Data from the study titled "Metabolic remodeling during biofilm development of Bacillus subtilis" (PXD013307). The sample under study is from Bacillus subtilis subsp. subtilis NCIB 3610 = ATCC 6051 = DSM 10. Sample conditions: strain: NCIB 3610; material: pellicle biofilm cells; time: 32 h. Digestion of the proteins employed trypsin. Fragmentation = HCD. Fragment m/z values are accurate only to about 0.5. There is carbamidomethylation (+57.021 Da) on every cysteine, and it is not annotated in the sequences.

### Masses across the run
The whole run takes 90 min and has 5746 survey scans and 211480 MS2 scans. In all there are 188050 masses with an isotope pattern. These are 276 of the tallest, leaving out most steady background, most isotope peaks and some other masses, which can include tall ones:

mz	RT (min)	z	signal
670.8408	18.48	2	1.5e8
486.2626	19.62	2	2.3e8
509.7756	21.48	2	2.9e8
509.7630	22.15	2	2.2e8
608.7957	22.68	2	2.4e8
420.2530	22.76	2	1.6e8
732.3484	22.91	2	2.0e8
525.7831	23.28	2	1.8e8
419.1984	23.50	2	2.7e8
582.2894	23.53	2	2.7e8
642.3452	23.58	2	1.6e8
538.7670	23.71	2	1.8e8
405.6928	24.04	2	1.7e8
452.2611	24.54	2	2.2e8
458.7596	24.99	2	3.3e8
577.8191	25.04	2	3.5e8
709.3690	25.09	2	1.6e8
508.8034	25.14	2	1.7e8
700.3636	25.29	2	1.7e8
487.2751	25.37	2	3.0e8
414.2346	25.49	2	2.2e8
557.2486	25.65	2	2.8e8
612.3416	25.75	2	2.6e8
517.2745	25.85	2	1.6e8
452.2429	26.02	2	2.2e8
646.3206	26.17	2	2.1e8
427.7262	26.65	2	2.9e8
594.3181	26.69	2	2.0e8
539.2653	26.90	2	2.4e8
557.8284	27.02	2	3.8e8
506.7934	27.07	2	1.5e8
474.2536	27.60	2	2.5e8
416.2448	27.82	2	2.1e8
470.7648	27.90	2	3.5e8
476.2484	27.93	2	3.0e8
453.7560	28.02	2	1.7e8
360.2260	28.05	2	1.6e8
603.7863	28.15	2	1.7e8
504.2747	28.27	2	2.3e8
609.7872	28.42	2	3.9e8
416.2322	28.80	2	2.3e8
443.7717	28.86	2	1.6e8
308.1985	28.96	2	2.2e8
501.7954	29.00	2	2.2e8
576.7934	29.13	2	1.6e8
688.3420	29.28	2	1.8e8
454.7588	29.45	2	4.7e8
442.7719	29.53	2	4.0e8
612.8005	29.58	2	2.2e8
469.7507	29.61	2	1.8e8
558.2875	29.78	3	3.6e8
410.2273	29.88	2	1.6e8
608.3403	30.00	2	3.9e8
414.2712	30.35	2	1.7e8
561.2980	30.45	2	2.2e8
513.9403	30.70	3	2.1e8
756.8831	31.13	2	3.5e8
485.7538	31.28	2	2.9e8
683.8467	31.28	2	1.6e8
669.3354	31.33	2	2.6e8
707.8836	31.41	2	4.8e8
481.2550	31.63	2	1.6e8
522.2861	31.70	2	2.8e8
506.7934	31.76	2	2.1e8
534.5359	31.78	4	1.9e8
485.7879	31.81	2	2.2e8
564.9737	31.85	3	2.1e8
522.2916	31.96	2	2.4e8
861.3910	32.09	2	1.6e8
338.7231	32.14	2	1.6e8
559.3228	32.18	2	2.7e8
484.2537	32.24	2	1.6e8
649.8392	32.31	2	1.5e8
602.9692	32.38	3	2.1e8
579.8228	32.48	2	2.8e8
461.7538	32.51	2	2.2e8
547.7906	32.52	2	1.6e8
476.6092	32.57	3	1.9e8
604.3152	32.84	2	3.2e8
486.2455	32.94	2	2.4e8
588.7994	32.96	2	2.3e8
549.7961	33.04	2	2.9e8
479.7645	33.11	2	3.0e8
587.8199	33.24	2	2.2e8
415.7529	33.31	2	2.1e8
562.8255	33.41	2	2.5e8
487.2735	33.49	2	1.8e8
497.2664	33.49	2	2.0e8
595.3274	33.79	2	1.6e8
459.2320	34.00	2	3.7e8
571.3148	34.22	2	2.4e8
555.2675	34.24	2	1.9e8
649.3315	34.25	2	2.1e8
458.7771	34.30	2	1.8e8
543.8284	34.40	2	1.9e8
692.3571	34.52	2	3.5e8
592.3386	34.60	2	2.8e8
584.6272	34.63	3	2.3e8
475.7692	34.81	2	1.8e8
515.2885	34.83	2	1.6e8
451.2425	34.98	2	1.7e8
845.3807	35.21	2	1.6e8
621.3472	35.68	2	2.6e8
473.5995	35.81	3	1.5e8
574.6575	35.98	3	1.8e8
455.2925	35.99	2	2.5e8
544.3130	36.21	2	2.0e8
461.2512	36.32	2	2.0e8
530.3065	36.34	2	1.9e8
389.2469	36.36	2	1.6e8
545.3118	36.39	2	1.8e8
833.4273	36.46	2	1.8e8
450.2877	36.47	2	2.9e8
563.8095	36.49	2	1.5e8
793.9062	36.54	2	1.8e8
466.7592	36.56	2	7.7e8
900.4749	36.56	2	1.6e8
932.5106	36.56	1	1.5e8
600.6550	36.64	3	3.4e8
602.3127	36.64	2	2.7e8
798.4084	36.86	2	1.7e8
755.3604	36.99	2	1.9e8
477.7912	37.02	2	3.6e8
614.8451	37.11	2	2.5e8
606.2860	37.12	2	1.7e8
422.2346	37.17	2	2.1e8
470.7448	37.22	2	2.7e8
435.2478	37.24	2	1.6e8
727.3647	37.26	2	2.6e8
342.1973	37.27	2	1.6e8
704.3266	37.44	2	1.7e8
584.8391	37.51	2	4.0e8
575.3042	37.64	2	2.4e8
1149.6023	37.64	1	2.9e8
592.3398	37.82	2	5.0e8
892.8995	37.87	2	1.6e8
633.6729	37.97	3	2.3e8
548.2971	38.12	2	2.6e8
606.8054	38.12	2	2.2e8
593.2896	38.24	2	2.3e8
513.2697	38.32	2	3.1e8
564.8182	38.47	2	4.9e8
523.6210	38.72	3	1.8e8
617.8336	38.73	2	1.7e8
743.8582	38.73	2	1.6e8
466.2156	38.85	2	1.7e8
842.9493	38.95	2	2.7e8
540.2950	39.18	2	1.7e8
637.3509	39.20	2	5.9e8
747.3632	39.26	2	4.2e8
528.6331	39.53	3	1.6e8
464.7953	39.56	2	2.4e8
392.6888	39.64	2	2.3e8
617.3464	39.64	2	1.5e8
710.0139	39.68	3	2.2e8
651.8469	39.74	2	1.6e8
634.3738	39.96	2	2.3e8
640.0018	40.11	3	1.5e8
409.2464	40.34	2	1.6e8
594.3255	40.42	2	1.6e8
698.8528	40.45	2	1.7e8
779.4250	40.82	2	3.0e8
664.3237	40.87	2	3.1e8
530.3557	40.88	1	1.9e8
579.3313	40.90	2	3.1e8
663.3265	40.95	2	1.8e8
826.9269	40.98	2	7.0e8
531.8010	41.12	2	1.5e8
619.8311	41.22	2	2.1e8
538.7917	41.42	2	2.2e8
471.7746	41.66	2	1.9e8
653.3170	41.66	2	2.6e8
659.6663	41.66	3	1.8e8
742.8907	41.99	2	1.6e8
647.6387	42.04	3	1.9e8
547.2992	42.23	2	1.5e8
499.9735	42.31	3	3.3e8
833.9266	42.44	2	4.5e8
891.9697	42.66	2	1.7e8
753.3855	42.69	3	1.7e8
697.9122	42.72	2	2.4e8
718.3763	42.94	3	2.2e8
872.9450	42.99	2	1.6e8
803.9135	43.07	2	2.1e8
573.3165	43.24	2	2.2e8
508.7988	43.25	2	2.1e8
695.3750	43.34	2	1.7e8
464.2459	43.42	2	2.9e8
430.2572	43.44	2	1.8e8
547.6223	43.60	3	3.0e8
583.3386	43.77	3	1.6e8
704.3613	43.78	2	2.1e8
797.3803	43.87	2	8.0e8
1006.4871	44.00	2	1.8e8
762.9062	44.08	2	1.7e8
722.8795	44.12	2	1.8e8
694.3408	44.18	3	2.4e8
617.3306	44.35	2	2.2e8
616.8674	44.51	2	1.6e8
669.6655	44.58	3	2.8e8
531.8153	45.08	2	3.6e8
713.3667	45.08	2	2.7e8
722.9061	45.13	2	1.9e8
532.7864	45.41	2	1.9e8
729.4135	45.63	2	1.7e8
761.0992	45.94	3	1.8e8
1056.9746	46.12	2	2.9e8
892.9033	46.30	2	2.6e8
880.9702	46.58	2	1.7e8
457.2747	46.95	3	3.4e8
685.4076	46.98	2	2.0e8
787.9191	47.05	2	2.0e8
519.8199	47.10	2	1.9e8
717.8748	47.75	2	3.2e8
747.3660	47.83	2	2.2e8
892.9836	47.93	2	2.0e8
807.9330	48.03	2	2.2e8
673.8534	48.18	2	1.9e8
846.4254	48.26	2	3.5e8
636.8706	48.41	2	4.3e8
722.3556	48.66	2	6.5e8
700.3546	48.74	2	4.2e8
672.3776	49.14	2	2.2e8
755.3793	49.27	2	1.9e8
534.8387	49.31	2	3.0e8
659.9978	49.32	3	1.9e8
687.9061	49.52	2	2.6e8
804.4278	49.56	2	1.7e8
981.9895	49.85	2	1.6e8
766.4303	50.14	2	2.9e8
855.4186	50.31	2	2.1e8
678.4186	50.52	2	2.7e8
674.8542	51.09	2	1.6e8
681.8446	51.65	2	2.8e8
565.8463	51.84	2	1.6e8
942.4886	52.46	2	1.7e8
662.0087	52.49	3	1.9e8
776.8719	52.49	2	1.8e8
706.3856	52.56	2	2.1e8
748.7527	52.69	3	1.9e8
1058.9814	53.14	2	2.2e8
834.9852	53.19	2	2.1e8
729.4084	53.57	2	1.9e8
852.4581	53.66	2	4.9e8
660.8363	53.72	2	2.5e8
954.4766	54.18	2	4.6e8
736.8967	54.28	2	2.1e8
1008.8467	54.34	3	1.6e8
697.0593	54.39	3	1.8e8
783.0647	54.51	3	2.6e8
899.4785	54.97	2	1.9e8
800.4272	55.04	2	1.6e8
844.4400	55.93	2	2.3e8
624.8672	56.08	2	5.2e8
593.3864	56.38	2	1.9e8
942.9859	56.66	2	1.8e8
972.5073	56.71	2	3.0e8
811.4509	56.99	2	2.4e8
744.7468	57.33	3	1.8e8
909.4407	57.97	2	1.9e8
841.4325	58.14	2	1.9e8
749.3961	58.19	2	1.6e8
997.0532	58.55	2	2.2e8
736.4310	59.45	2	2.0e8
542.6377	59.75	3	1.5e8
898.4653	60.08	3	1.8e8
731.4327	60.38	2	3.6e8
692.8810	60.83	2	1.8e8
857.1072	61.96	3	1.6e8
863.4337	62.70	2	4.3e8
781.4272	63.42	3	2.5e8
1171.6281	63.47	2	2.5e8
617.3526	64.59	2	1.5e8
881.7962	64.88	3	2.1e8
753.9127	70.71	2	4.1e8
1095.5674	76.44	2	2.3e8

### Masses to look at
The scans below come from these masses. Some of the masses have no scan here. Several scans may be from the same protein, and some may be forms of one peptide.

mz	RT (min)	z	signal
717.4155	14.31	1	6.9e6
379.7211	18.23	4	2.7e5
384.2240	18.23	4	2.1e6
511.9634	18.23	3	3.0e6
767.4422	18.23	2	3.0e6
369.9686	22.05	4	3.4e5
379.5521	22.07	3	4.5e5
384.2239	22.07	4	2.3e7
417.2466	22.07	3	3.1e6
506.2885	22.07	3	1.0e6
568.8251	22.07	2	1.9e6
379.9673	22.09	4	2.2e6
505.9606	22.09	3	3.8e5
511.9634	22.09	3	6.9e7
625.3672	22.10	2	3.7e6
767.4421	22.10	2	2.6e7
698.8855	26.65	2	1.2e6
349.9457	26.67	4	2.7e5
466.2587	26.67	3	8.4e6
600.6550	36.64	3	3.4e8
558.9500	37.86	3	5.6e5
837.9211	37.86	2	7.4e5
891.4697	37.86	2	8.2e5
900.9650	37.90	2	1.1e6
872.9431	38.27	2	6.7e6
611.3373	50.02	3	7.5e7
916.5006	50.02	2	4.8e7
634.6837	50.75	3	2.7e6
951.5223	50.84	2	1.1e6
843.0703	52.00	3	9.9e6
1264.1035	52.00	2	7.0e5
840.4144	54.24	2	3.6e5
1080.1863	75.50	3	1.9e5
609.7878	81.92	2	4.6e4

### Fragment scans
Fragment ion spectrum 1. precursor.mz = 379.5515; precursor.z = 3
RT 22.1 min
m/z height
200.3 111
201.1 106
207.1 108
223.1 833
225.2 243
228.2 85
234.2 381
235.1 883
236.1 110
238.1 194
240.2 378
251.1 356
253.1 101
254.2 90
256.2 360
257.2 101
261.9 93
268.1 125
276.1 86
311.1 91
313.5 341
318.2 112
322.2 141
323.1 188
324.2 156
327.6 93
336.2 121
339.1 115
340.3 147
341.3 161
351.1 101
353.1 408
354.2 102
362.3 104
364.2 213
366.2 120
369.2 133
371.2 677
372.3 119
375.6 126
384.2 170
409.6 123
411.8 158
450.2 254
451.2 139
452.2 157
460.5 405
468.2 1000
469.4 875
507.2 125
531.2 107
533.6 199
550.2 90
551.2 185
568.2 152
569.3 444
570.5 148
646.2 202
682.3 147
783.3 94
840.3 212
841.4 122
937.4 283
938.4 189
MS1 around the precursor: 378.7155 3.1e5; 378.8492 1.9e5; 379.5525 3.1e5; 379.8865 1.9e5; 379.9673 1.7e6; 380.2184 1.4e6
Labelled peaks: 234.2 [y2]; 371.2 [y3]; 468.2 [y4]; 569.3 [y5]; 682.3 [y6]; 783.3 [y7]; 840.3 [y8]; 937.4 [y9]; 313.5 [y9(3+)]; 533.6 [y10(2+)]; 568.2 [b6]; 452.2 [b9(2+)]; 450.2 [y4-H2O]; 336.2 [b4-H2O]; 228.2 [b5(2+) or y6(3+)]; 372.3 [y3 M+1]; 841.4 [y8 M+1]; 938.4 [y9 M+1]
Best match: AKPGTITPHSK
Conf.: 99%
Lower-ranked matches: -
Protein: Elongation factor Tu (tuf, P33166)

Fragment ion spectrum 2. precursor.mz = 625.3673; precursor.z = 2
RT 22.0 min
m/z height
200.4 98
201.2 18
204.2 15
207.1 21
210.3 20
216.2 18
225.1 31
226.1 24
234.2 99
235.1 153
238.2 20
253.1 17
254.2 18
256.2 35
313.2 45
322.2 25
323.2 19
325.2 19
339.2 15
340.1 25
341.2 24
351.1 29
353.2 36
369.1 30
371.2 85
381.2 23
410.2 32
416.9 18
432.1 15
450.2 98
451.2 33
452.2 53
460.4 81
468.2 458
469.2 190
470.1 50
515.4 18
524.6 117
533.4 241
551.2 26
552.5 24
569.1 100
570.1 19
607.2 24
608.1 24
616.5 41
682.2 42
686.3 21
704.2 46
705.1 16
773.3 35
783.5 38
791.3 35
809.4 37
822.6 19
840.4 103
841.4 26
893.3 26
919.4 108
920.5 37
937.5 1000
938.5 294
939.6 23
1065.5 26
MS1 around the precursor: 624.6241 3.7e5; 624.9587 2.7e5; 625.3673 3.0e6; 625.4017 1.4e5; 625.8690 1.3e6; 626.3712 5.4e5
Against scan 1, this peptide measures about 113.09 Da heavier. The two peak together, so the shorter may have broken off the longer in the ion source. Shared peaks include scan 1's y2, y3, y4, y7, y8, y9 and y10(2+).
Labelled peaks: 234.2 [y2]; 371.2 [y3]; 468.2 [y4]; 783.5 [y7]; 840.4 [y8]; 937.5 [y9]; 533.4 [y10(2+)]; 313.2 [b3]; 410.2 [b4]; 353.2 [y3-H2O]; 460.4 [y9-H2O(2+)]; 450.2 [b5-NH3 or y4-H2O]; 569.1 [y11(2+) or y5]; 616.5 [precursor-H2O(2+)]; 469.2 [y4 M+1]; 841.4 [y8 M+1]; 938.5 [y9 M+1]
Best match: LAKPGTITPHSK
Conf.: 99%
Lower-ranked matches: -
Protein: Elongation factor Tu (tuf, P33166)

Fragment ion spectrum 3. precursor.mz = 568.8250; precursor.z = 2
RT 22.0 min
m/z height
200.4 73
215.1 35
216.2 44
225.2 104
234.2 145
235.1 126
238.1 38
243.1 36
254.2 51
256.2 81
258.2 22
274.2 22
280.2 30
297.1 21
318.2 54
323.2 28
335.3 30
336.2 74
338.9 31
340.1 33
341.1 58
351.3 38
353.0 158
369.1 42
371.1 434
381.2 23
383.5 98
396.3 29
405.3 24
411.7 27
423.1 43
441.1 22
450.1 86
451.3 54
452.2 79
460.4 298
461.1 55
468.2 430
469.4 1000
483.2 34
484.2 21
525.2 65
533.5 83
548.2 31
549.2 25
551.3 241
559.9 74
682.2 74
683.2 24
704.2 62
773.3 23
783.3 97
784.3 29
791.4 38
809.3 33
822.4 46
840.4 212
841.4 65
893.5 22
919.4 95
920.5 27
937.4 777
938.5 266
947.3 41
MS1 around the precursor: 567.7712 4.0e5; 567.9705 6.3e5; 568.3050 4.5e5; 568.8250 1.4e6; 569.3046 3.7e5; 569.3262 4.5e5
The same neutral mass as scan 1, in a different charge state and at about the same time. The peaks in common include scan 1's y2, y3, y4, y6, y7, y8, y9 and y10(2+).
Labelled peaks: 234.2 [y2]; 371.1 [y3]; 468.2 [y4]; 682.2 [y6]; 783.3 [y7]; 840.4 [y8]; 937.4 [y9]; 469.4 [y9(2+)]; 533.5 [y10(2+)]; 297.1 [b3]; 353.0 [y3-H2O]; 450.1 [y4-H2O]; 822.4 [y8-H2O]; 919.4 [y9-H2O]; 460.4 [y9-H2O(2+)]; 336.2 [b4-H2O]; 551.3 [b6-NH3]; 683.2 [y6 M+1]; 784.3 [y7 M+1]; 841.4 [y8 M+1]; 920.5 [y9-H2O M+1]; 938.5 [y9 M+1]
Best match: AKPGTITPHSK
Conf.: 99%
Lower-ranked matches: -
Protein: Elongation factor Tu (tuf, P33166)

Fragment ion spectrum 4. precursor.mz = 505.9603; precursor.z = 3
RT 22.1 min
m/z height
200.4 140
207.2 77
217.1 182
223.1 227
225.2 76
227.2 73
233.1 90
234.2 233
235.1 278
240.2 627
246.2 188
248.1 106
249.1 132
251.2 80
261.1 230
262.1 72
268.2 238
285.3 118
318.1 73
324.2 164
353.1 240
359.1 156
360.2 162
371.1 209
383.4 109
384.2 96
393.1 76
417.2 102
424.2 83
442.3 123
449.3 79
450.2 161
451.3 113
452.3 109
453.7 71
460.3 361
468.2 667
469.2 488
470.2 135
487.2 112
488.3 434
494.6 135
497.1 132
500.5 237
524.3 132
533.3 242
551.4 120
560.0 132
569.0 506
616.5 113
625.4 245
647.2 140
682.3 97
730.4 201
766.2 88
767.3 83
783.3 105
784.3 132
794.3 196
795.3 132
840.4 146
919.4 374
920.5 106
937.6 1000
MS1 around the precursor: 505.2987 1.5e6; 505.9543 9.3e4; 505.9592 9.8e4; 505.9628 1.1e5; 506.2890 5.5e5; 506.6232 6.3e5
Labelled peaks: nothing assigned
Best match: unidentified

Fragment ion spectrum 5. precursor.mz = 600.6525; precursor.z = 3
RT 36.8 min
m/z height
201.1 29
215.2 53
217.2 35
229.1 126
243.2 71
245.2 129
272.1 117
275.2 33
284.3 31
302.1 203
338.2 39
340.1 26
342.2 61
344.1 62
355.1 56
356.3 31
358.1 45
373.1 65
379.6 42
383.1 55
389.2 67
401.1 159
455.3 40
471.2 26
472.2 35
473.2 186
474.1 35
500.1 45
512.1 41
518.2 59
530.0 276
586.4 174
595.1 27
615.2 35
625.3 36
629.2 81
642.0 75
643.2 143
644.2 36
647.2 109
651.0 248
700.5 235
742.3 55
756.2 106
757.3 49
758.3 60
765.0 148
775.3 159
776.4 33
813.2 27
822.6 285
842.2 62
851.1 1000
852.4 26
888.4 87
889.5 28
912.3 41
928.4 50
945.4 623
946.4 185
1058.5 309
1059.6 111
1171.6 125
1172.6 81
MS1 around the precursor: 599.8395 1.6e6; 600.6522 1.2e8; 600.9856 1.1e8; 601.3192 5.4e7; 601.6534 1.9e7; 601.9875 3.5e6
Labelled peaks: 275.2 [y2]; 389.2 [y3]; 518.2 [y4]; 647.2 [y5]; 775.3 [y6]; 888.4 [y7]; 945.4 [y8]; 473.2 [y8(2+)]; 1058.5 [y9]; 530.0 [y9(2+)]; 1171.6 [y10]; 586.4 [y10(2+)]; 651.0 [y11(2+)]; 700.5 [y12(2+)]; 765.0 [y13(2+)]; 822.6 [y14(2+)]; 851.1 [y15(2+)]; 272.1 [b3]; 401.1 [b4]; 500.1 [b5]; 629.2 [b6]; 742.3 [b7]; 912.3 [b9]; 758.3 [y6-NH3]; 928.4 [y8-NH3]; 383.1 [b4-H2O]; 373.1 [a4]; 472.2 [a5]; 776.4 [y6 M+1]; 889.5 [y7 M+1]; 946.4 [y8 M+1]; 1059.6 [y9 M+1]; 1172.6 [y10 M+1]
Best match: VGDEVEIIGLQEENKK
Conf.: 99%
Lower-ranked matches: -
Protein: Elongation factor Tu (tuf, P33166)

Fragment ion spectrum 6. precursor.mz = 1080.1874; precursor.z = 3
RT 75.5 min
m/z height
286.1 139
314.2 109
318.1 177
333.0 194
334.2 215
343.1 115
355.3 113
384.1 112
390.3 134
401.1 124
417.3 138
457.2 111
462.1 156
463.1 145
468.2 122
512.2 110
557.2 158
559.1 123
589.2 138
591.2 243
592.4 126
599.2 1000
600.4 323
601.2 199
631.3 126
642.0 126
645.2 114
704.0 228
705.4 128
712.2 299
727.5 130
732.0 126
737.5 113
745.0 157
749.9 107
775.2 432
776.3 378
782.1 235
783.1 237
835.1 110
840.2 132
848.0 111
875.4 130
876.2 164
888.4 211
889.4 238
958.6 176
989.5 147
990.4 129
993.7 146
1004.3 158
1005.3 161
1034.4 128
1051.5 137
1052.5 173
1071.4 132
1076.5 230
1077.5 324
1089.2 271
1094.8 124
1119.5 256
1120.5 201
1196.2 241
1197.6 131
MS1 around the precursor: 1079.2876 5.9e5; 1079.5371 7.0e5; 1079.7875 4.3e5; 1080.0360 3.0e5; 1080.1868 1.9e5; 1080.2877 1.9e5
Labelled peaks: 401.1 [y3]; 599.2 [y5]; 712.2 [y6]; 875.4 [y7]; 1004.3 [y8]; 1119.5 [y9]; 889.4 [y15(2+)]; 314.2 [b3]; 557.2 [b6]; 384.1 [y3-NH3]; 468.2 [b5-H2O]; 286.1 [a3 or y2-H2O]; 600.4 [y5 M+1]; 1120.5 [y9 M+1]
Best match: ALEGDAEWEAKIFELMDAVDEYIPTPER as its M+1 isotope
Conf.: 90%
Lower-ranked matches: -
Protein: Elongation factor Tu (tuf, P33166)

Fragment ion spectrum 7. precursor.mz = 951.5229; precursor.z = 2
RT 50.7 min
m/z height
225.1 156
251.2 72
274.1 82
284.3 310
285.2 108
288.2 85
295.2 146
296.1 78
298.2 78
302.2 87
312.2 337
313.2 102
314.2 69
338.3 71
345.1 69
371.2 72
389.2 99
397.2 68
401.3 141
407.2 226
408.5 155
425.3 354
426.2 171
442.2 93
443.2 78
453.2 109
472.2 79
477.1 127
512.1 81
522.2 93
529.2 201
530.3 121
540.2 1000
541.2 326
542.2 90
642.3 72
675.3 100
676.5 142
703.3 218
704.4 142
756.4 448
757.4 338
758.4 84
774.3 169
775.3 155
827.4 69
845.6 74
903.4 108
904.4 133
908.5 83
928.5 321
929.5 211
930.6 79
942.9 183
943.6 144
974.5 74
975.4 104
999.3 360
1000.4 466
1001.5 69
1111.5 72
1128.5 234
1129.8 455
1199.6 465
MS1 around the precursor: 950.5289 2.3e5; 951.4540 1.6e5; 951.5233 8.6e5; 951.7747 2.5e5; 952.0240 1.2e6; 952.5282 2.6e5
Labelled peaks: 288.2 [y2]; 401.3 [y3]; 472.2 [y4]; 529.2 [y5]; 642.3 [y6]; 756.4 [y7]; 928.5 [y9]; 999.3 [y10]; 1128.5 [y11]; 1199.6 [y12]; 312.2 [b2]; 425.3 [b3]; 540.2 [b4]; 703.3 [b5]; 774.3 [b6]; 903.4 [b7]; 974.5 [b8]; 1111.5 [y11-NH3]; 295.2 [b2-NH3]; 407.2 [b3-H2O]; 522.2 [b4-H2O]; 284.3 [a2]; 397.2 [a3]; 675.3 [a5]; 541.2 [b4 M+1]; 929.5 [y9 M+1]
Best match: K(+70.04)LLDYAEAGDNIGALLR
Conf.: 90%
Lower-ranked matches: -
Protein: Elongation factor Tu (tuf, P33166)

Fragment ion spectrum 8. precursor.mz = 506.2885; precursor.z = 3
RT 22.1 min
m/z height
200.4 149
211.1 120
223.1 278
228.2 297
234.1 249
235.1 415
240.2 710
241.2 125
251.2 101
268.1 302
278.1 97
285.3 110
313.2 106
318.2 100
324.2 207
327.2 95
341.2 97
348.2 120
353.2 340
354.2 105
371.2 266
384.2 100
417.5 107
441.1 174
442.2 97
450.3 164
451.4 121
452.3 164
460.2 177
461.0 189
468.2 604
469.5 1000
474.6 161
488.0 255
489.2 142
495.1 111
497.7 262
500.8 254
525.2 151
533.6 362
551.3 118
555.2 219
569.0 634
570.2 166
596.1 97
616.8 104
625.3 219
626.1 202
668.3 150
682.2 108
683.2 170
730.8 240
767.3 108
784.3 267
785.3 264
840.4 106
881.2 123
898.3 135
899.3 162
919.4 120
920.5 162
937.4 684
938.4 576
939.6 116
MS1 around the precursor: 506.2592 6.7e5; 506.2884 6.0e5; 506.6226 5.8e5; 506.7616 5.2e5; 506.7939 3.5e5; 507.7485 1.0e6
Against scan 2, the neutral mass is about 267.12 Da heavier. The two peak together, so the shorter may have broken off the longer in the ion source. The peaks in common include that scan's y2, y3, y4, y8, y9 and y10(2+).
Labelled peaks: 234.1 [y2]; 371.2 [y3]; 468.2 [y4]; 235.1 [y4(2+)]; 285.3 [y5(2+)]; 682.2 [y6]; 840.4 [y8]; 937.4 [y9]; 469.5 [y9(2+)]; 533.6 [y10(2+)]; 569.0 [y11(2+)]; 625.3 [y12(2+)]; 268.1 [b3]; 551.3 [y5-H2O]; 240.2 [a3]
Best match: GQ(-17.03)VLAKPGTITPHSK
Conf.: 70%
Lower-ranked matches: -
Protein: Elongation factor Tu (tuf, P33166), if the peptide is right

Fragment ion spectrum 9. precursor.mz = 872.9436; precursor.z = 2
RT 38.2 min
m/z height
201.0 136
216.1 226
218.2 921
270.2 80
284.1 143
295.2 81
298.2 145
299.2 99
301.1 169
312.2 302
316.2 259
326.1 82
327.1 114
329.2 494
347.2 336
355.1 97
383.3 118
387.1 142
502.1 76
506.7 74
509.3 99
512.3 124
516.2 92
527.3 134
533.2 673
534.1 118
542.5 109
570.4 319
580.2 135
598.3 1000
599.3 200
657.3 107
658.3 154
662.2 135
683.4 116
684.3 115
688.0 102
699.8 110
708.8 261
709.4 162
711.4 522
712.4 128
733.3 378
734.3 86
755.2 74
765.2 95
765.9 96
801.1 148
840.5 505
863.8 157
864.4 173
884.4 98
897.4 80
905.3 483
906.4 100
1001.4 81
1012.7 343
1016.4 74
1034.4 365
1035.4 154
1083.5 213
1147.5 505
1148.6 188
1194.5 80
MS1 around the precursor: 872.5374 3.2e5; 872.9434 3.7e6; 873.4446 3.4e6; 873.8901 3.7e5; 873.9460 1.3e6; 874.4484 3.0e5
Labelled peaks: 218.2 [y2]; 347.2 [y3]; 533.2 [y4]; 662.2 [y5]; 733.3 [y6]; 905.3 [y8]; 1034.4 [y9]; 1147.5 [y10]; 708.8 [y12(2+)]; 801.1 [y14(2+)]; 216.1 [b3]; 329.2 [b4]; 527.3 [b5]; 598.3 [b6]; 711.4 [b7]; 840.5 [b8]; 897.4 [b9]; 506.7 [b10(2+)]; 1083.5 [b11]; 201.0 [y2-NH3]; 516.2 [y4-NH3]; 1016.4 [y9-H2O]; 509.3 [b5-H2O]; 580.2 [b6-H2O]; 1194.5 [b12-H2O]; 301.1 [a4]; 683.4 [a7]; 699.8 [b13(2+) or y12-H2O(2+)]; 863.8 [precursor-H2O(2+)]; 534.1 [y4 M+1]; 599.3 [b6 M+1]; 712.4 [b7 M+1]; 734.3 [y6 M+1]; 906.4 [y8 M+1]; 1035.4 [y9 M+1]; 1148.6 [y10 M+1]
Best match: GSALK(+70.04)ALEGDAEWEAK
Conf.: 80%
Lower-ranked matches: -
Protein: Elongation factor Tu (tuf, P33166), if the peptide is right

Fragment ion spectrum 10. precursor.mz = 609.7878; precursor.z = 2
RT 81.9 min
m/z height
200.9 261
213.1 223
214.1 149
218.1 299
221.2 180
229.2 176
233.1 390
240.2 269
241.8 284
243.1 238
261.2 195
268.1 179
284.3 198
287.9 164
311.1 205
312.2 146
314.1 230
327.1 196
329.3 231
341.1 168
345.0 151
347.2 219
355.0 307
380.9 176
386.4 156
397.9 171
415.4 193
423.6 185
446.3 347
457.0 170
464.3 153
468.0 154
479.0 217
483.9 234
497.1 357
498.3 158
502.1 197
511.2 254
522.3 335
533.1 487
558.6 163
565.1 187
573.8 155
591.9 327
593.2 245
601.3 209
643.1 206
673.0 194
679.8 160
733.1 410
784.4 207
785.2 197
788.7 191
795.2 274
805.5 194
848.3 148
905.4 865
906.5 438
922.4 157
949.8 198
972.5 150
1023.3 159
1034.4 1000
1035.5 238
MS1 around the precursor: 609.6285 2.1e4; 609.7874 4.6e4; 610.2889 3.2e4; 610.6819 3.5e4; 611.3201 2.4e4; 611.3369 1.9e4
Labelled peaks: 218.1 [y2]; 347.2 [y3]; 533.1 [y4]; 848.3 [y7]; 905.4 [y8]; 1034.4 [y9]; 314.1 [b3]; 906.5 [y8 M+1]; 1035.5 [y9 M+1]
Best match: ALEGDAEWEAK
Conf.: 99%
Lower-ranked matches: -
Protein: Elongation factor Tu (tuf, P33166)

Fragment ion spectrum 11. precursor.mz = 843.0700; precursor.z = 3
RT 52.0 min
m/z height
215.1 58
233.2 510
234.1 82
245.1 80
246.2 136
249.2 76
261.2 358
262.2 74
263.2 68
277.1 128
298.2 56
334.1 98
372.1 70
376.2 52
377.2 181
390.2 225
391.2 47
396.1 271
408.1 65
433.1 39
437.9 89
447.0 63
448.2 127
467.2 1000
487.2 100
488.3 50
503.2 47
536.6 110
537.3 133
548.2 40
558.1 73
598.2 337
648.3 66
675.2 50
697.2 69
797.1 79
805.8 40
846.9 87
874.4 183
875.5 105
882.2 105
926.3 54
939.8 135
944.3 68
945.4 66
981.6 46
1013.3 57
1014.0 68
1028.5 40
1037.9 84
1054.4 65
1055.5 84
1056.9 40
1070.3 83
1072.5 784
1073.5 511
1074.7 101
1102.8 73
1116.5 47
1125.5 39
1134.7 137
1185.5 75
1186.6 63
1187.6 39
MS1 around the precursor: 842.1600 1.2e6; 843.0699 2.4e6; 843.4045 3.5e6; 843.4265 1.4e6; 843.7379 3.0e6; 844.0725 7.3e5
Labelled peaks: 377.2 [y3]; 648.3 [y5]; 874.4 [y7]; 437.9 [y7(2+)]; 1072.5 [y9]; 1185.5 [y10]; 396.1 [y10(3+)]; 846.9 [y14(2+)]; 882.2 [y15(2+)]; 939.8 [y16(2+)]; 261.2 [b2]; 390.2 [b3]; 503.2 [b4]; 1054.4 [y9-H2O]; 1055.5 [y9-NH3]; 372.1 [b3-H2O]; 233.2 [a2]; 391.2 [b3 M+1]; 875.5 [y7 M+1]; 1073.5 [y9 M+1]; 1186.6 [y10 M+1]
Best match: IFELM(+15.99)DAVDEYIPTPERDTEK
Conf.: 99%
Lower-ranked matches: -
Protein: Elongation factor Tu (tuf, P33166)

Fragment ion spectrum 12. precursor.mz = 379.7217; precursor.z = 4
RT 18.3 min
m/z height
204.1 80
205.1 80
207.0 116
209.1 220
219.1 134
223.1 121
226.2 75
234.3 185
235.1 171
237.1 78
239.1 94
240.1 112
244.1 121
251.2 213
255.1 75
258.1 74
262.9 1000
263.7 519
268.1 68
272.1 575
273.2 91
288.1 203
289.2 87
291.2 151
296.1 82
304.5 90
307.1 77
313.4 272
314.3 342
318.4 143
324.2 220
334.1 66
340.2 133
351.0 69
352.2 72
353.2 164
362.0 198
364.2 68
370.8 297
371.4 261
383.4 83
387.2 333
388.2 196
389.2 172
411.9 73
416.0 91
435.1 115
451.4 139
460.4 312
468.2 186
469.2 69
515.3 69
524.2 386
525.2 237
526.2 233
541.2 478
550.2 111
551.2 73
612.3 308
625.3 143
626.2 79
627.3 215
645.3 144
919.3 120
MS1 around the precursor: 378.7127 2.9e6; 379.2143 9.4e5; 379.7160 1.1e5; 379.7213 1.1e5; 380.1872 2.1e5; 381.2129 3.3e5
Labelled peaks: nothing assigned
Best match: unassigned

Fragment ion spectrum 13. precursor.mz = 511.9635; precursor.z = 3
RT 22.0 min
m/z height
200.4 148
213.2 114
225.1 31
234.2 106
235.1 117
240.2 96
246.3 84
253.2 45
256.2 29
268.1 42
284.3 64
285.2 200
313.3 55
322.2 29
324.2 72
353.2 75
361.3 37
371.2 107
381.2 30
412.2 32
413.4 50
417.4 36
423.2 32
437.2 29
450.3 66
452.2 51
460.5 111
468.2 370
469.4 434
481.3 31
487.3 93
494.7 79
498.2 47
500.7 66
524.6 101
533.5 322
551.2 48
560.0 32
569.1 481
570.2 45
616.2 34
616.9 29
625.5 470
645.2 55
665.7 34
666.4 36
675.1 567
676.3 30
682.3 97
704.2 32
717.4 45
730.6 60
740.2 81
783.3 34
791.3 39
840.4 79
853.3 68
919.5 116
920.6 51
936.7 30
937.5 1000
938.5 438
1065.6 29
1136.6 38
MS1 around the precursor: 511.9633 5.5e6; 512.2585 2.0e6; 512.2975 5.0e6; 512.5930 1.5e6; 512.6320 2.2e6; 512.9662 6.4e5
Relative to scan 2, the neutral mass is about 284.15 Da heavier. The two peak together, so the shorter may have broken off the longer in the ion source. The peaks in common include scan 2's y2, y3, y4, y7, y8, y9 and y10(2+).
Labelled peaks: 234.2 [y2]; 371.2 [y3]; 468.2 [y4]; 682.3 [y6]; 783.3 [y7]; 840.4 [y8]; 937.5 [y9]; 469.4 [y9(2+)]; 1065.6 [y10]; 533.5 [y10(2+)]; 1136.6 [y11]; 625.5 [y12(2+)]; 675.1 [y13(2+)]; 285.2 [b3]; 353.2 [y3-H2O]; 919.5 [y9-H2O]; 460.5 [y9-H2O(2+)]; 268.1 [b3-NH3]; 381.2 [b4-NH3]; 452.2 [b5-NH3]; 487.3 [y14-H2O(3+) or y14-NH3(3+)]; 524.6 [y10-H2O(2+) or b11-H2O(2+)]; 569.1 [y11(2+) or y5]; 920.6 [y9-H2O M+1]; 938.5 [y9 M+1]
Best match: GQVLAKPGTITPHSK
Conf.: 99%
Lower-ranked matches: -
Protein: Elongation factor Tu (tuf, P33166)

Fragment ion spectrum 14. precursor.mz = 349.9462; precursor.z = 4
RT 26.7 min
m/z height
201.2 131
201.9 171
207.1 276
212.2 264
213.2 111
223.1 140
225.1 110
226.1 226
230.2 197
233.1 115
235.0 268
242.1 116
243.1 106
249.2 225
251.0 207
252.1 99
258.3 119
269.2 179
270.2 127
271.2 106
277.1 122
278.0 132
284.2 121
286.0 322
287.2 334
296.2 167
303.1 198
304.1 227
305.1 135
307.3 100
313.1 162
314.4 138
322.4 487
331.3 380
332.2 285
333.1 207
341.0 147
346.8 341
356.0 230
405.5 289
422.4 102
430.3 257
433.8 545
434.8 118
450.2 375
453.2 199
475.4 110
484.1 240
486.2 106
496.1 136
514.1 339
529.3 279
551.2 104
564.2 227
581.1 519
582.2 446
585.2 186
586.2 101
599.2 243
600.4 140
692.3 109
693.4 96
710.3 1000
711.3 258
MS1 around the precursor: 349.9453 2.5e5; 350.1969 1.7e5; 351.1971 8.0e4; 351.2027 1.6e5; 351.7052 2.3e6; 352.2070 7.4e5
Labelled peaks: 450.2 [y3]; 581.1 [y4]; 710.3 [y5]; 433.8 [y7(2+)]; 230.2 [b2]; 331.3 [b3]; 430.3 [b4]; 313.1 [b3-H2O]; 303.1 [y2 or a3]; 711.3 [y5 M+1]
Best match: KTTVTGVEMFRK
Conf.: 99%
Lower-ranked matches: -
Protein: Elongation factor Tu (tuf, P33166)

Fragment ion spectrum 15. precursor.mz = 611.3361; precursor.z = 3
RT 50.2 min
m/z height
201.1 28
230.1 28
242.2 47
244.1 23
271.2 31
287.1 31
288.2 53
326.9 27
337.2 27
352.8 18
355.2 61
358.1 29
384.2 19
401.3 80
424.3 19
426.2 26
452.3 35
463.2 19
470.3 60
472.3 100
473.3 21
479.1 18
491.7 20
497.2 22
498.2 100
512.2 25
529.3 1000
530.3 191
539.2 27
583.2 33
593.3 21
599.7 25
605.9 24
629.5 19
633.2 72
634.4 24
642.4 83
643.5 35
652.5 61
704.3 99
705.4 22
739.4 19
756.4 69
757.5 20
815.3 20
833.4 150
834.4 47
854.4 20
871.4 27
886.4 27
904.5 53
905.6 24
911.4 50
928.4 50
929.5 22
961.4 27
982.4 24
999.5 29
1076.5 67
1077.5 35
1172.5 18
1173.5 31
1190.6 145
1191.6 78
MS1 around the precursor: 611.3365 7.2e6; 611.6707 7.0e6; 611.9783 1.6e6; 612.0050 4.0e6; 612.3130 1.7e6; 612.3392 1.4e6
Compared with scan 7, this peptide measures about 70.04 Da lighter. The peaks in common include scan 7's y2, y3, y4, y5, y6, y7, y9 and y10. Shifted by that mass: that scan's b2 to 242.2, b3 to 355.2, b4 to 470.3, b6 to 704.3, b7 to 833.4.
Labelled peaks: 288.2 [y2]; 401.3 [y3]; 201.1 [y3(2+)]; 472.3 [y4]; 529.3 [y5]; 642.4 [y6]; 756.4 [y7]; 871.4 [y8]; 928.4 [y9]; 999.5 [y10]; 242.2 [b2]; 355.2 [b3]; 470.3 [b4]; 704.3 [b6]; 833.4 [b7]; 904.5 [b8]; 961.4 [b9]; 1076.5 [b10]; 1190.6 [b11]; 652.5 [b12(2+)]; 911.4 [y9-NH3]; 982.4 [y10-NH3]; 337.2 [b3-H2O]; 452.3 [b4-H2O]; 815.3 [b7-H2O]; 886.4 [b8-H2O]; 1173.5 [b11-NH3]; 473.3 [y4 M+1]; 530.3 [y5 M+1]; 643.5 [y6 M+1]; 705.4 [b6 M+1]; 757.5 [y7 M+1]; 834.4 [b7 M+1]; 905.6 [b8 M+1]; 929.5 [y9 M+1]; 1077.5 [b10 M+1]; 1191.6 [b11 M+1]
Best match: KLLDYAEAGDNIGALLR
Conf.: 99%
Lower-ranked matches: -
Protein: Elongation factor Tu (tuf, P33166)

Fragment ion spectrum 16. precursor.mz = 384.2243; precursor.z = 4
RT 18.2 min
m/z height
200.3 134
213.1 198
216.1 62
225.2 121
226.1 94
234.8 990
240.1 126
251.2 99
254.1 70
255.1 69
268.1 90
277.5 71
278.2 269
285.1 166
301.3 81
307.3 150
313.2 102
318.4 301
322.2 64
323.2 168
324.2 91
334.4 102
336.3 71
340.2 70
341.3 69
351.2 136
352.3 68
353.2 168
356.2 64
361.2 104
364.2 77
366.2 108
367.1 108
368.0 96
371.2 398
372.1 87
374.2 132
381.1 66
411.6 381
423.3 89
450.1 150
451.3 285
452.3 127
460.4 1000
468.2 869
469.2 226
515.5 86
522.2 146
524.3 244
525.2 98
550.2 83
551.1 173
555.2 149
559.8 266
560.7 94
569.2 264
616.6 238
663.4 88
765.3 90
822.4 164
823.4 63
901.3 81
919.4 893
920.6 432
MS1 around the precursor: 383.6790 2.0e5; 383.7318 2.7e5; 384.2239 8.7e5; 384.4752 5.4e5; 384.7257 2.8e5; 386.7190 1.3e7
Same neutral mass as scan 13, in a different charge state, but 4 min earlier. The peaks in common include that scan's b3, y3 and y4.
Labelled peaks: 371.2 [y3]; 468.2 [y4]; 234.8 [y4(2+)]; 569.2 [y5]; 285.1 [b3]; 216.1 [y2-H2O]; 353.2 [y3-H2O]; 268.1 [b3-NH3]; 381.1 [b4-NH3]; 372.1 [y3 M+1]
Best match: GQVLAKPGTITPHSK
Conf.: 99%
Lower-ranked matches: -
Protein: Elongation factor Tu (tuf, P33166)

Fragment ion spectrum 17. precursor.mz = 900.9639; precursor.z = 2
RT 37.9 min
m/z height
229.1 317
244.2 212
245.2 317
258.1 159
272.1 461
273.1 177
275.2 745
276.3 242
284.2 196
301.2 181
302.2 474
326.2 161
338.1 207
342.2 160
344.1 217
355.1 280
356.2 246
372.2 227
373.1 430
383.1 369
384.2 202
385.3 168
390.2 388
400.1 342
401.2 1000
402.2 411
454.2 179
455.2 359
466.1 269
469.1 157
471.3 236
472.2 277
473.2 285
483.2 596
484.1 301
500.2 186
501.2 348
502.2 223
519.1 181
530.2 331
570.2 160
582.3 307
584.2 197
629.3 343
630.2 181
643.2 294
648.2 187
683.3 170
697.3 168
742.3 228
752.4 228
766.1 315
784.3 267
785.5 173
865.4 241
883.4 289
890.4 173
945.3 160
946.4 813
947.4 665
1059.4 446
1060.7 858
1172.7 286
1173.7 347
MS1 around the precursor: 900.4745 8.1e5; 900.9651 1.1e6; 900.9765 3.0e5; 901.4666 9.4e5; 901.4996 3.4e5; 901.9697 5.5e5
Labelled peaks: 275.2 [y2]; 390.2 [y3]; 519.1 [y4]; 648.2 [y5]; 946.4 [y8]; 1059.4 [y9]; 530.2 [y9(2+)]; 1172.7 [y10]; 272.1 [b3]; 401.2 [b4]; 500.2 [b5]; 629.3 [b6]; 742.3 [b7]; 258.1 [y2-NH3]; 372.2 [y3-H2O]; 383.1 [b4-H2O]; 244.2 [a3]; 472.2 [a5]; 630.2 [b6 M+1]
Best match: VGDEVEIIGLQEEN(+0.98)KK
Conf.: 35%
Lower-ranked matches: -
Protein: Elongation factor Tu (tuf, P33166), if the peptide is right

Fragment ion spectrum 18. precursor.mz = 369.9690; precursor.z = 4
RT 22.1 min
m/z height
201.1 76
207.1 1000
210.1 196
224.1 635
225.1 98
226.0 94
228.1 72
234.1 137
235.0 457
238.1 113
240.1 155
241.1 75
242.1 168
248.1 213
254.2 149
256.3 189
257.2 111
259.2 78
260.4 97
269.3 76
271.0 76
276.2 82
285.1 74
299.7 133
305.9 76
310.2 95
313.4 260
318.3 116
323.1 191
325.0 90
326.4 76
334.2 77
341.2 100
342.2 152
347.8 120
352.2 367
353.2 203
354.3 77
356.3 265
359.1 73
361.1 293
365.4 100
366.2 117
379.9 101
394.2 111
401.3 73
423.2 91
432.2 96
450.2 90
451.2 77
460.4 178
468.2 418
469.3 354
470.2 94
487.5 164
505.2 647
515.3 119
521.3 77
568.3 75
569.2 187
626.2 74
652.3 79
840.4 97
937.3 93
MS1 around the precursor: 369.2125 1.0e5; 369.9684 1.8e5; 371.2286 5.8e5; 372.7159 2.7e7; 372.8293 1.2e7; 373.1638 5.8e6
Against scan 16, the neutral mass is about 57.02 Da lighter. Recurring here: scan 16's y4, y4(2+) and y5. Shifted by that mass: scan 16's b3 to 228.1 (b2 here).
Labelled peaks: 234.1 [y2]; 468.2 [y4]; 235.0 [y4(2+)]; 569.2 [y5]; 285.1 [y5(2+)]; 840.4 [y8]; 937.3 [y9]; 228.1 [b2]; 341.2 [b3]; 347.8 [b7(2+)]; 505.2 [b10(2+)]; 210.1 [b2-H2O]; 323.1 [b3-H2O]; 394.2 [b4-H2O]; 313.4 [y9(3+) or a3]; 365.4 [precursor-H2O(4+)]
Best match: QVLAKPGTITPHSK
Conf.: 99%
Lower-ranked matches: -
Protein: Elongation factor Tu (tuf, P33166)

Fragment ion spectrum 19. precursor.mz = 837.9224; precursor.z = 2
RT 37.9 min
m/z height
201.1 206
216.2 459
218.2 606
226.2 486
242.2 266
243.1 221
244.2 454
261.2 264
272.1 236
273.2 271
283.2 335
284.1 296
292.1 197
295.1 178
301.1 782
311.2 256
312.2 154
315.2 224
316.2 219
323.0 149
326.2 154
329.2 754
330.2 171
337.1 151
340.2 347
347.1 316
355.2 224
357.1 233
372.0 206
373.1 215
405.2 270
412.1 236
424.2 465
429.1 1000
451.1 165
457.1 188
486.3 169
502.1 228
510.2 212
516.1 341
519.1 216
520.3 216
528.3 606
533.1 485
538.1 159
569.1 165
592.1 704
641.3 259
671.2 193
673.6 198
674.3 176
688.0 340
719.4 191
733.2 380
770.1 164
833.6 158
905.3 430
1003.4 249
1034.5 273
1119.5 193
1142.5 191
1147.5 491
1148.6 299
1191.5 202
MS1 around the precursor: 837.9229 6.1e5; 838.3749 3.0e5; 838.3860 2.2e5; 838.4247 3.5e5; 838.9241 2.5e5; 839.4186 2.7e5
Relative to scan 10, this peptide measures about 456.27 Da heavier. Shared peaks include that scan's y2, y3, y4, y8 and y9.
Labelled peaks: 218.2 [y2]; 347.1 [y3]; 533.1 [y4]; 733.2 [y6]; 905.3 [y8]; 1034.5 [y9]; 1147.5 [y10]; 216.2 [b3]; 329.2 [b4]; 528.3 [b6]; 641.3 [b7]; 1142.5 [b12]; 201.1 [y2-NH3]; 311.2 [b4-H2O]; 301.1 [a4]; 1148.6 [y10 M+1]
Best match: GSALKALEGDAEWEAK
Conf.: 99%
Lower-ranked matches: -
Protein: Elongation factor Tu (tuf, P33166)

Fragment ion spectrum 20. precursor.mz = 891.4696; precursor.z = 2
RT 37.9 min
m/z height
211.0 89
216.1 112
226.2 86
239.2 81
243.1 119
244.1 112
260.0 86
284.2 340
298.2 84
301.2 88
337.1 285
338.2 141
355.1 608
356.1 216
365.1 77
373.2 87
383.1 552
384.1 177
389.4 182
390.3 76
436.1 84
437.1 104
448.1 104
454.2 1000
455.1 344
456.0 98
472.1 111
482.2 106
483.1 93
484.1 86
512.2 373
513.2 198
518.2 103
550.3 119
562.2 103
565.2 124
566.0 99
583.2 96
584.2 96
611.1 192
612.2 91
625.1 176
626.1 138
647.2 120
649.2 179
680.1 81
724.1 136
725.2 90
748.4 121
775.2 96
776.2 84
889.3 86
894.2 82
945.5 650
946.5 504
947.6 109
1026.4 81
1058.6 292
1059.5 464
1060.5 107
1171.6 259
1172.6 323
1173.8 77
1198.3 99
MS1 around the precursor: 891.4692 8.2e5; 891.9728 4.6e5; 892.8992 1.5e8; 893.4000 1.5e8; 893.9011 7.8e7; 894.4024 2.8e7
Labelled peaks: 389.4 [y3]; 518.2 [y4]; 647.2 [y5]; 775.2 [y6]; 945.5 [y8]; 1058.6 [y9]; 1171.6 [y10]; 383.1 [b4]; 482.2 [b5]; 611.1 [b6]; 365.1 [b4-H2O]; 355.1 [a4]; 454.2 [a5]; 583.2 [a6]; 384.1 [b4 M+1]; 612.2 [b6 M+1]
Best match: VGD(-18.01)EVEIIGLQEENKK
Conf.: 45%
Lower-ranked matches: VGDE(-18.01)VEIIGLQEENKK (prob. 35%)
Same sequence; the site is what is uncertain.
Protein: Elongation factor Tu (tuf, P33166)

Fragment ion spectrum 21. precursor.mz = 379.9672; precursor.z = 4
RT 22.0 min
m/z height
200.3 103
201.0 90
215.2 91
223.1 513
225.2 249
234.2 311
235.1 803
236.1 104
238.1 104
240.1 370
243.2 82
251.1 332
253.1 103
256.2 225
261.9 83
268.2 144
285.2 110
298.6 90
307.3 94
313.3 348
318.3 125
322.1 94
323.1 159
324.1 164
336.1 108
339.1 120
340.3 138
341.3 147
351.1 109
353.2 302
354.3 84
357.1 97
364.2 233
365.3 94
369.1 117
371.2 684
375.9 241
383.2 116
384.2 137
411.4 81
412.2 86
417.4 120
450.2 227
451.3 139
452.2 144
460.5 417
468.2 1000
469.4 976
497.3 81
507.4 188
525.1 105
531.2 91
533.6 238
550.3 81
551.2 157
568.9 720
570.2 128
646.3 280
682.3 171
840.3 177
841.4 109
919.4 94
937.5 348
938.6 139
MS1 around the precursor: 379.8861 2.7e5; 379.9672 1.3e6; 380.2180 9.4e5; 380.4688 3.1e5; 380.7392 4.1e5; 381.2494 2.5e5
Against scan 16, this peptide measures about 17.03 Da lighter. The peaks in common include scan 16's y3 and y4. Shifted by that mass: scan 16's b3 to 268.2.
Labelled peaks: 234.2 [y2]; 371.2 [y3]; 468.2 [y4]; 285.2 [y5(2+)]; 682.3 [y6]; 840.3 [y8]; 937.5 [y9]; 313.3 [y9(3+)]; 533.6 [y10(2+)]; 568.9 [y11(2+)]; 268.2 [b3]; 452.2 [b5]; 339.1 [b7(2+)]; 551.2 [y5-H2O]; 240.1 [a3]; 450.2 [y4-H2O or y13(3+)]; 841.4 [y8 M+1]; 938.6 [y9 M+1]
Best match: GQ(-17.03)VLAKPGTITPHSK
Conf.: 70%
Lower-ranked matches: -
Protein: Elongation factor Tu (tuf, P33166), if the peptide is right

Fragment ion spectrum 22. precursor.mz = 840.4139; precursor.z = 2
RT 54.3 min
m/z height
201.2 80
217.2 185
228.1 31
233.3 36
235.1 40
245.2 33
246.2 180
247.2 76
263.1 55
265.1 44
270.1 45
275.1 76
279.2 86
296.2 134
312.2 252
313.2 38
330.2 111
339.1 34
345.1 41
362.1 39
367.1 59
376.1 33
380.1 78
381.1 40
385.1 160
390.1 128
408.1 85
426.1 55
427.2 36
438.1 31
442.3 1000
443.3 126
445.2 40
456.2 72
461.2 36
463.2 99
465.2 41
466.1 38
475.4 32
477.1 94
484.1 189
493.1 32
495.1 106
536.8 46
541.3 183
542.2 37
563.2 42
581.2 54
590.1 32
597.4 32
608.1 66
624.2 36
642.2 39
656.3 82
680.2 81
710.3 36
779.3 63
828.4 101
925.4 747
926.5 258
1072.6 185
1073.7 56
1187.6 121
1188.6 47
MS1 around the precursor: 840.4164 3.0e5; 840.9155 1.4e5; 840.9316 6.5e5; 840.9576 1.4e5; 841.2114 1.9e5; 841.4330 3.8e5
Labelled peaks: 246.2 [y2]; 345.1 [y3]; 442.3 [y4]; 541.3 [y5]; 656.3 [y6]; 828.4 [y8]; 925.4 [y9]; 463.2 [y9(2+)]; 1072.6 [y10]; 536.8 [y10(2+)]; 1187.6 [y11]; 201.2 [b2]; 330.2 [b3]; 493.1 [b4]; 608.1 [b5]; 228.1 [y2-H2O]; 312.2 [b3-H2O]; 590.1 [b5-H2O]; 465.2 [a4]; 443.3 [y4 M+1]; 542.2 [y5 M+1]; 926.5 [y9 M+1]; 1073.7 [y10 M+1]; 1188.6 [y11 M+1]
Best match: LSEYDFPGDDVPVVK
Conf.: 99%
Lower-ranked matches: -
Protein: Elongation factor Tu (tuf, P33166)

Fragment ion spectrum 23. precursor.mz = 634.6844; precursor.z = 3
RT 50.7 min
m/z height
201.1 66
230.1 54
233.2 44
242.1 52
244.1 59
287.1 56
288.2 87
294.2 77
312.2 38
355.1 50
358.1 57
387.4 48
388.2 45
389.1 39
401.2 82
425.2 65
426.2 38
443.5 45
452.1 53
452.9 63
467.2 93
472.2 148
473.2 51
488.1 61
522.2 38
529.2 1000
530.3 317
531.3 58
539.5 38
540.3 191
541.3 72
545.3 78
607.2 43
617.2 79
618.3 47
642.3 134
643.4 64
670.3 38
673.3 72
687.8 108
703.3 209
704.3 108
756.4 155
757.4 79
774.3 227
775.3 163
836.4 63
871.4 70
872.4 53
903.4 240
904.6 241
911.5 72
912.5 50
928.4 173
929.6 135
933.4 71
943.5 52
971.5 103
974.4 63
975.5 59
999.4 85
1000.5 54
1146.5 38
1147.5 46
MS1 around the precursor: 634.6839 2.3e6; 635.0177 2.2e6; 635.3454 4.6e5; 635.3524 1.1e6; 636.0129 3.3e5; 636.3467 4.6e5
Same neutral mass as scan 7, in a different charge state and at about the same time. Recurring here: that scan's y2, y3, y4, y5, y6, y7, y9 and y10.
Labelled peaks: 288.2 [y2]; 401.2 [y3]; 201.1 [y3(2+)]; 472.2 [y4]; 529.2 [y5]; 642.3 [y6]; 756.4 [y7]; 871.4 [y8]; 928.4 [y9]; 999.4 [y10]; 312.2 [b2]; 425.2 [b3]; 540.3 [b4]; 703.3 [b5]; 774.3 [b6]; 903.4 [b7]; 452.1 [b7(2+)]; 974.4 [b8]; 1146.5 [b10]; 687.8 [b12(2+)]; 294.2 [b2-H2O]; 473.2 [y4 M+1]; 530.3 [y5 M+1]; 541.3 [b4 M+1]; 643.4 [y6 M+1]; 704.3 [b5 M+1]; 1000.5 [y10 M+1]
Best match: K(+70.04)LLDYAEAGDNIGALLR
Conf.: 85%
Lower-ranked matches: -
Protein: Elongation factor Tu (tuf, P33166)

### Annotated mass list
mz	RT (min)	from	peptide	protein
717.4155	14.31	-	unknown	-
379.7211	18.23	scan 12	unknown	-
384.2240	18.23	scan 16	GQVLAKPGTITPHSK	tuf
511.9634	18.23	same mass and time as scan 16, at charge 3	GQVLAKPGTITPHSK	tuf
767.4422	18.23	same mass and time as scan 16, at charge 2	GQVLAKPGTITPHSK	tuf
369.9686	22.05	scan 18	QVLAKPGTITPHSK	tuf
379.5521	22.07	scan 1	AKPGTITPHSK	tuf
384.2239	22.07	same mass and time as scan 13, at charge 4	GQVLAKPGTITPHSK	tuf
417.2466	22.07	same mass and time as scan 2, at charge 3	LAKPGTITPHSK	tuf
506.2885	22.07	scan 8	GQ(-17.03)VLAKPGTITPHSK (uncertain)	tuf, if the peptide is right
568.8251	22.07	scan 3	AKPGTITPHSK	tuf
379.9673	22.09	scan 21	GQ(-17.03)VLAKPGTITPHSK (uncertain)	tuf, if the peptide is right
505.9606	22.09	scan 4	unknown	-
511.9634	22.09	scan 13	GQVLAKPGTITPHSK	tuf
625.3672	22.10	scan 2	LAKPGTITPHSK	tuf
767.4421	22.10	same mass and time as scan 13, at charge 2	GQVLAKPGTITPHSK	tuf
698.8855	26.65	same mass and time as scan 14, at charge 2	KTTVTGVEMFRK	tuf
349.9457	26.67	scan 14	KTTVTGVEMFRK	tuf
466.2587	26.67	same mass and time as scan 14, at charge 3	KTTVTGVEMFRK	tuf
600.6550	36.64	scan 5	VGDEVEIIGLQEENKK	tuf
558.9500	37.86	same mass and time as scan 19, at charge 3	GSALKALEGDAEWEAK	tuf
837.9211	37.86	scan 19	GSALKALEGDAEWEAK	tuf
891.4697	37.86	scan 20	VGD(-18.01)EVEIIGLQEENKK (site uncertain)	tuf
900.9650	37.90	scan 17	VGDEVEIIGLQEEN(+0.98)KK (only a guess)	tuf, if the peptide is right
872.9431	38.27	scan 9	GSALK(+70.04)ALEGDAEWEAK (uncertain)	tuf, if the peptide is right
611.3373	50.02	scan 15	KLLDYAEAGDNIGALLR	tuf
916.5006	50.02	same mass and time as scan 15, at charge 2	KLLDYAEAGDNIGALLR	tuf
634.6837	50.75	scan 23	K(+70.04)LLDYAEAGDNIGALLR	tuf
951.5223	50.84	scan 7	K(+70.04)LLDYAEAGDNIGALLR	tuf
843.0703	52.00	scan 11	IFELM(+15.99)DAVDEYIPTPERDTEK	tuf
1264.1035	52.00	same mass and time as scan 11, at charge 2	IFELM(+15.99)DAVDEYIPTPERDTEK	tuf
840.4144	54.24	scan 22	LSEYDFPGDDVPVVK	tuf
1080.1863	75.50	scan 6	ALEGDAEWEAKIFELMDAVDEYIPTPER as its M+1 isotope	tuf
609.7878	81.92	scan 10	ALEGDAEWEAK	tuf

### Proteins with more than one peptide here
- Scans 1, 2, 3, 5, 6, 7, 10, 11, 13, 14, 15, 16, 18, 19, 20, 22 and 23: 12 peptides of Elongation factor Tu (tuf, P33166). These scans cover residues 159-210, 240-282 and 292-306 of its 396 residues. Scans 8, 9, 17 and 21 may belong here too.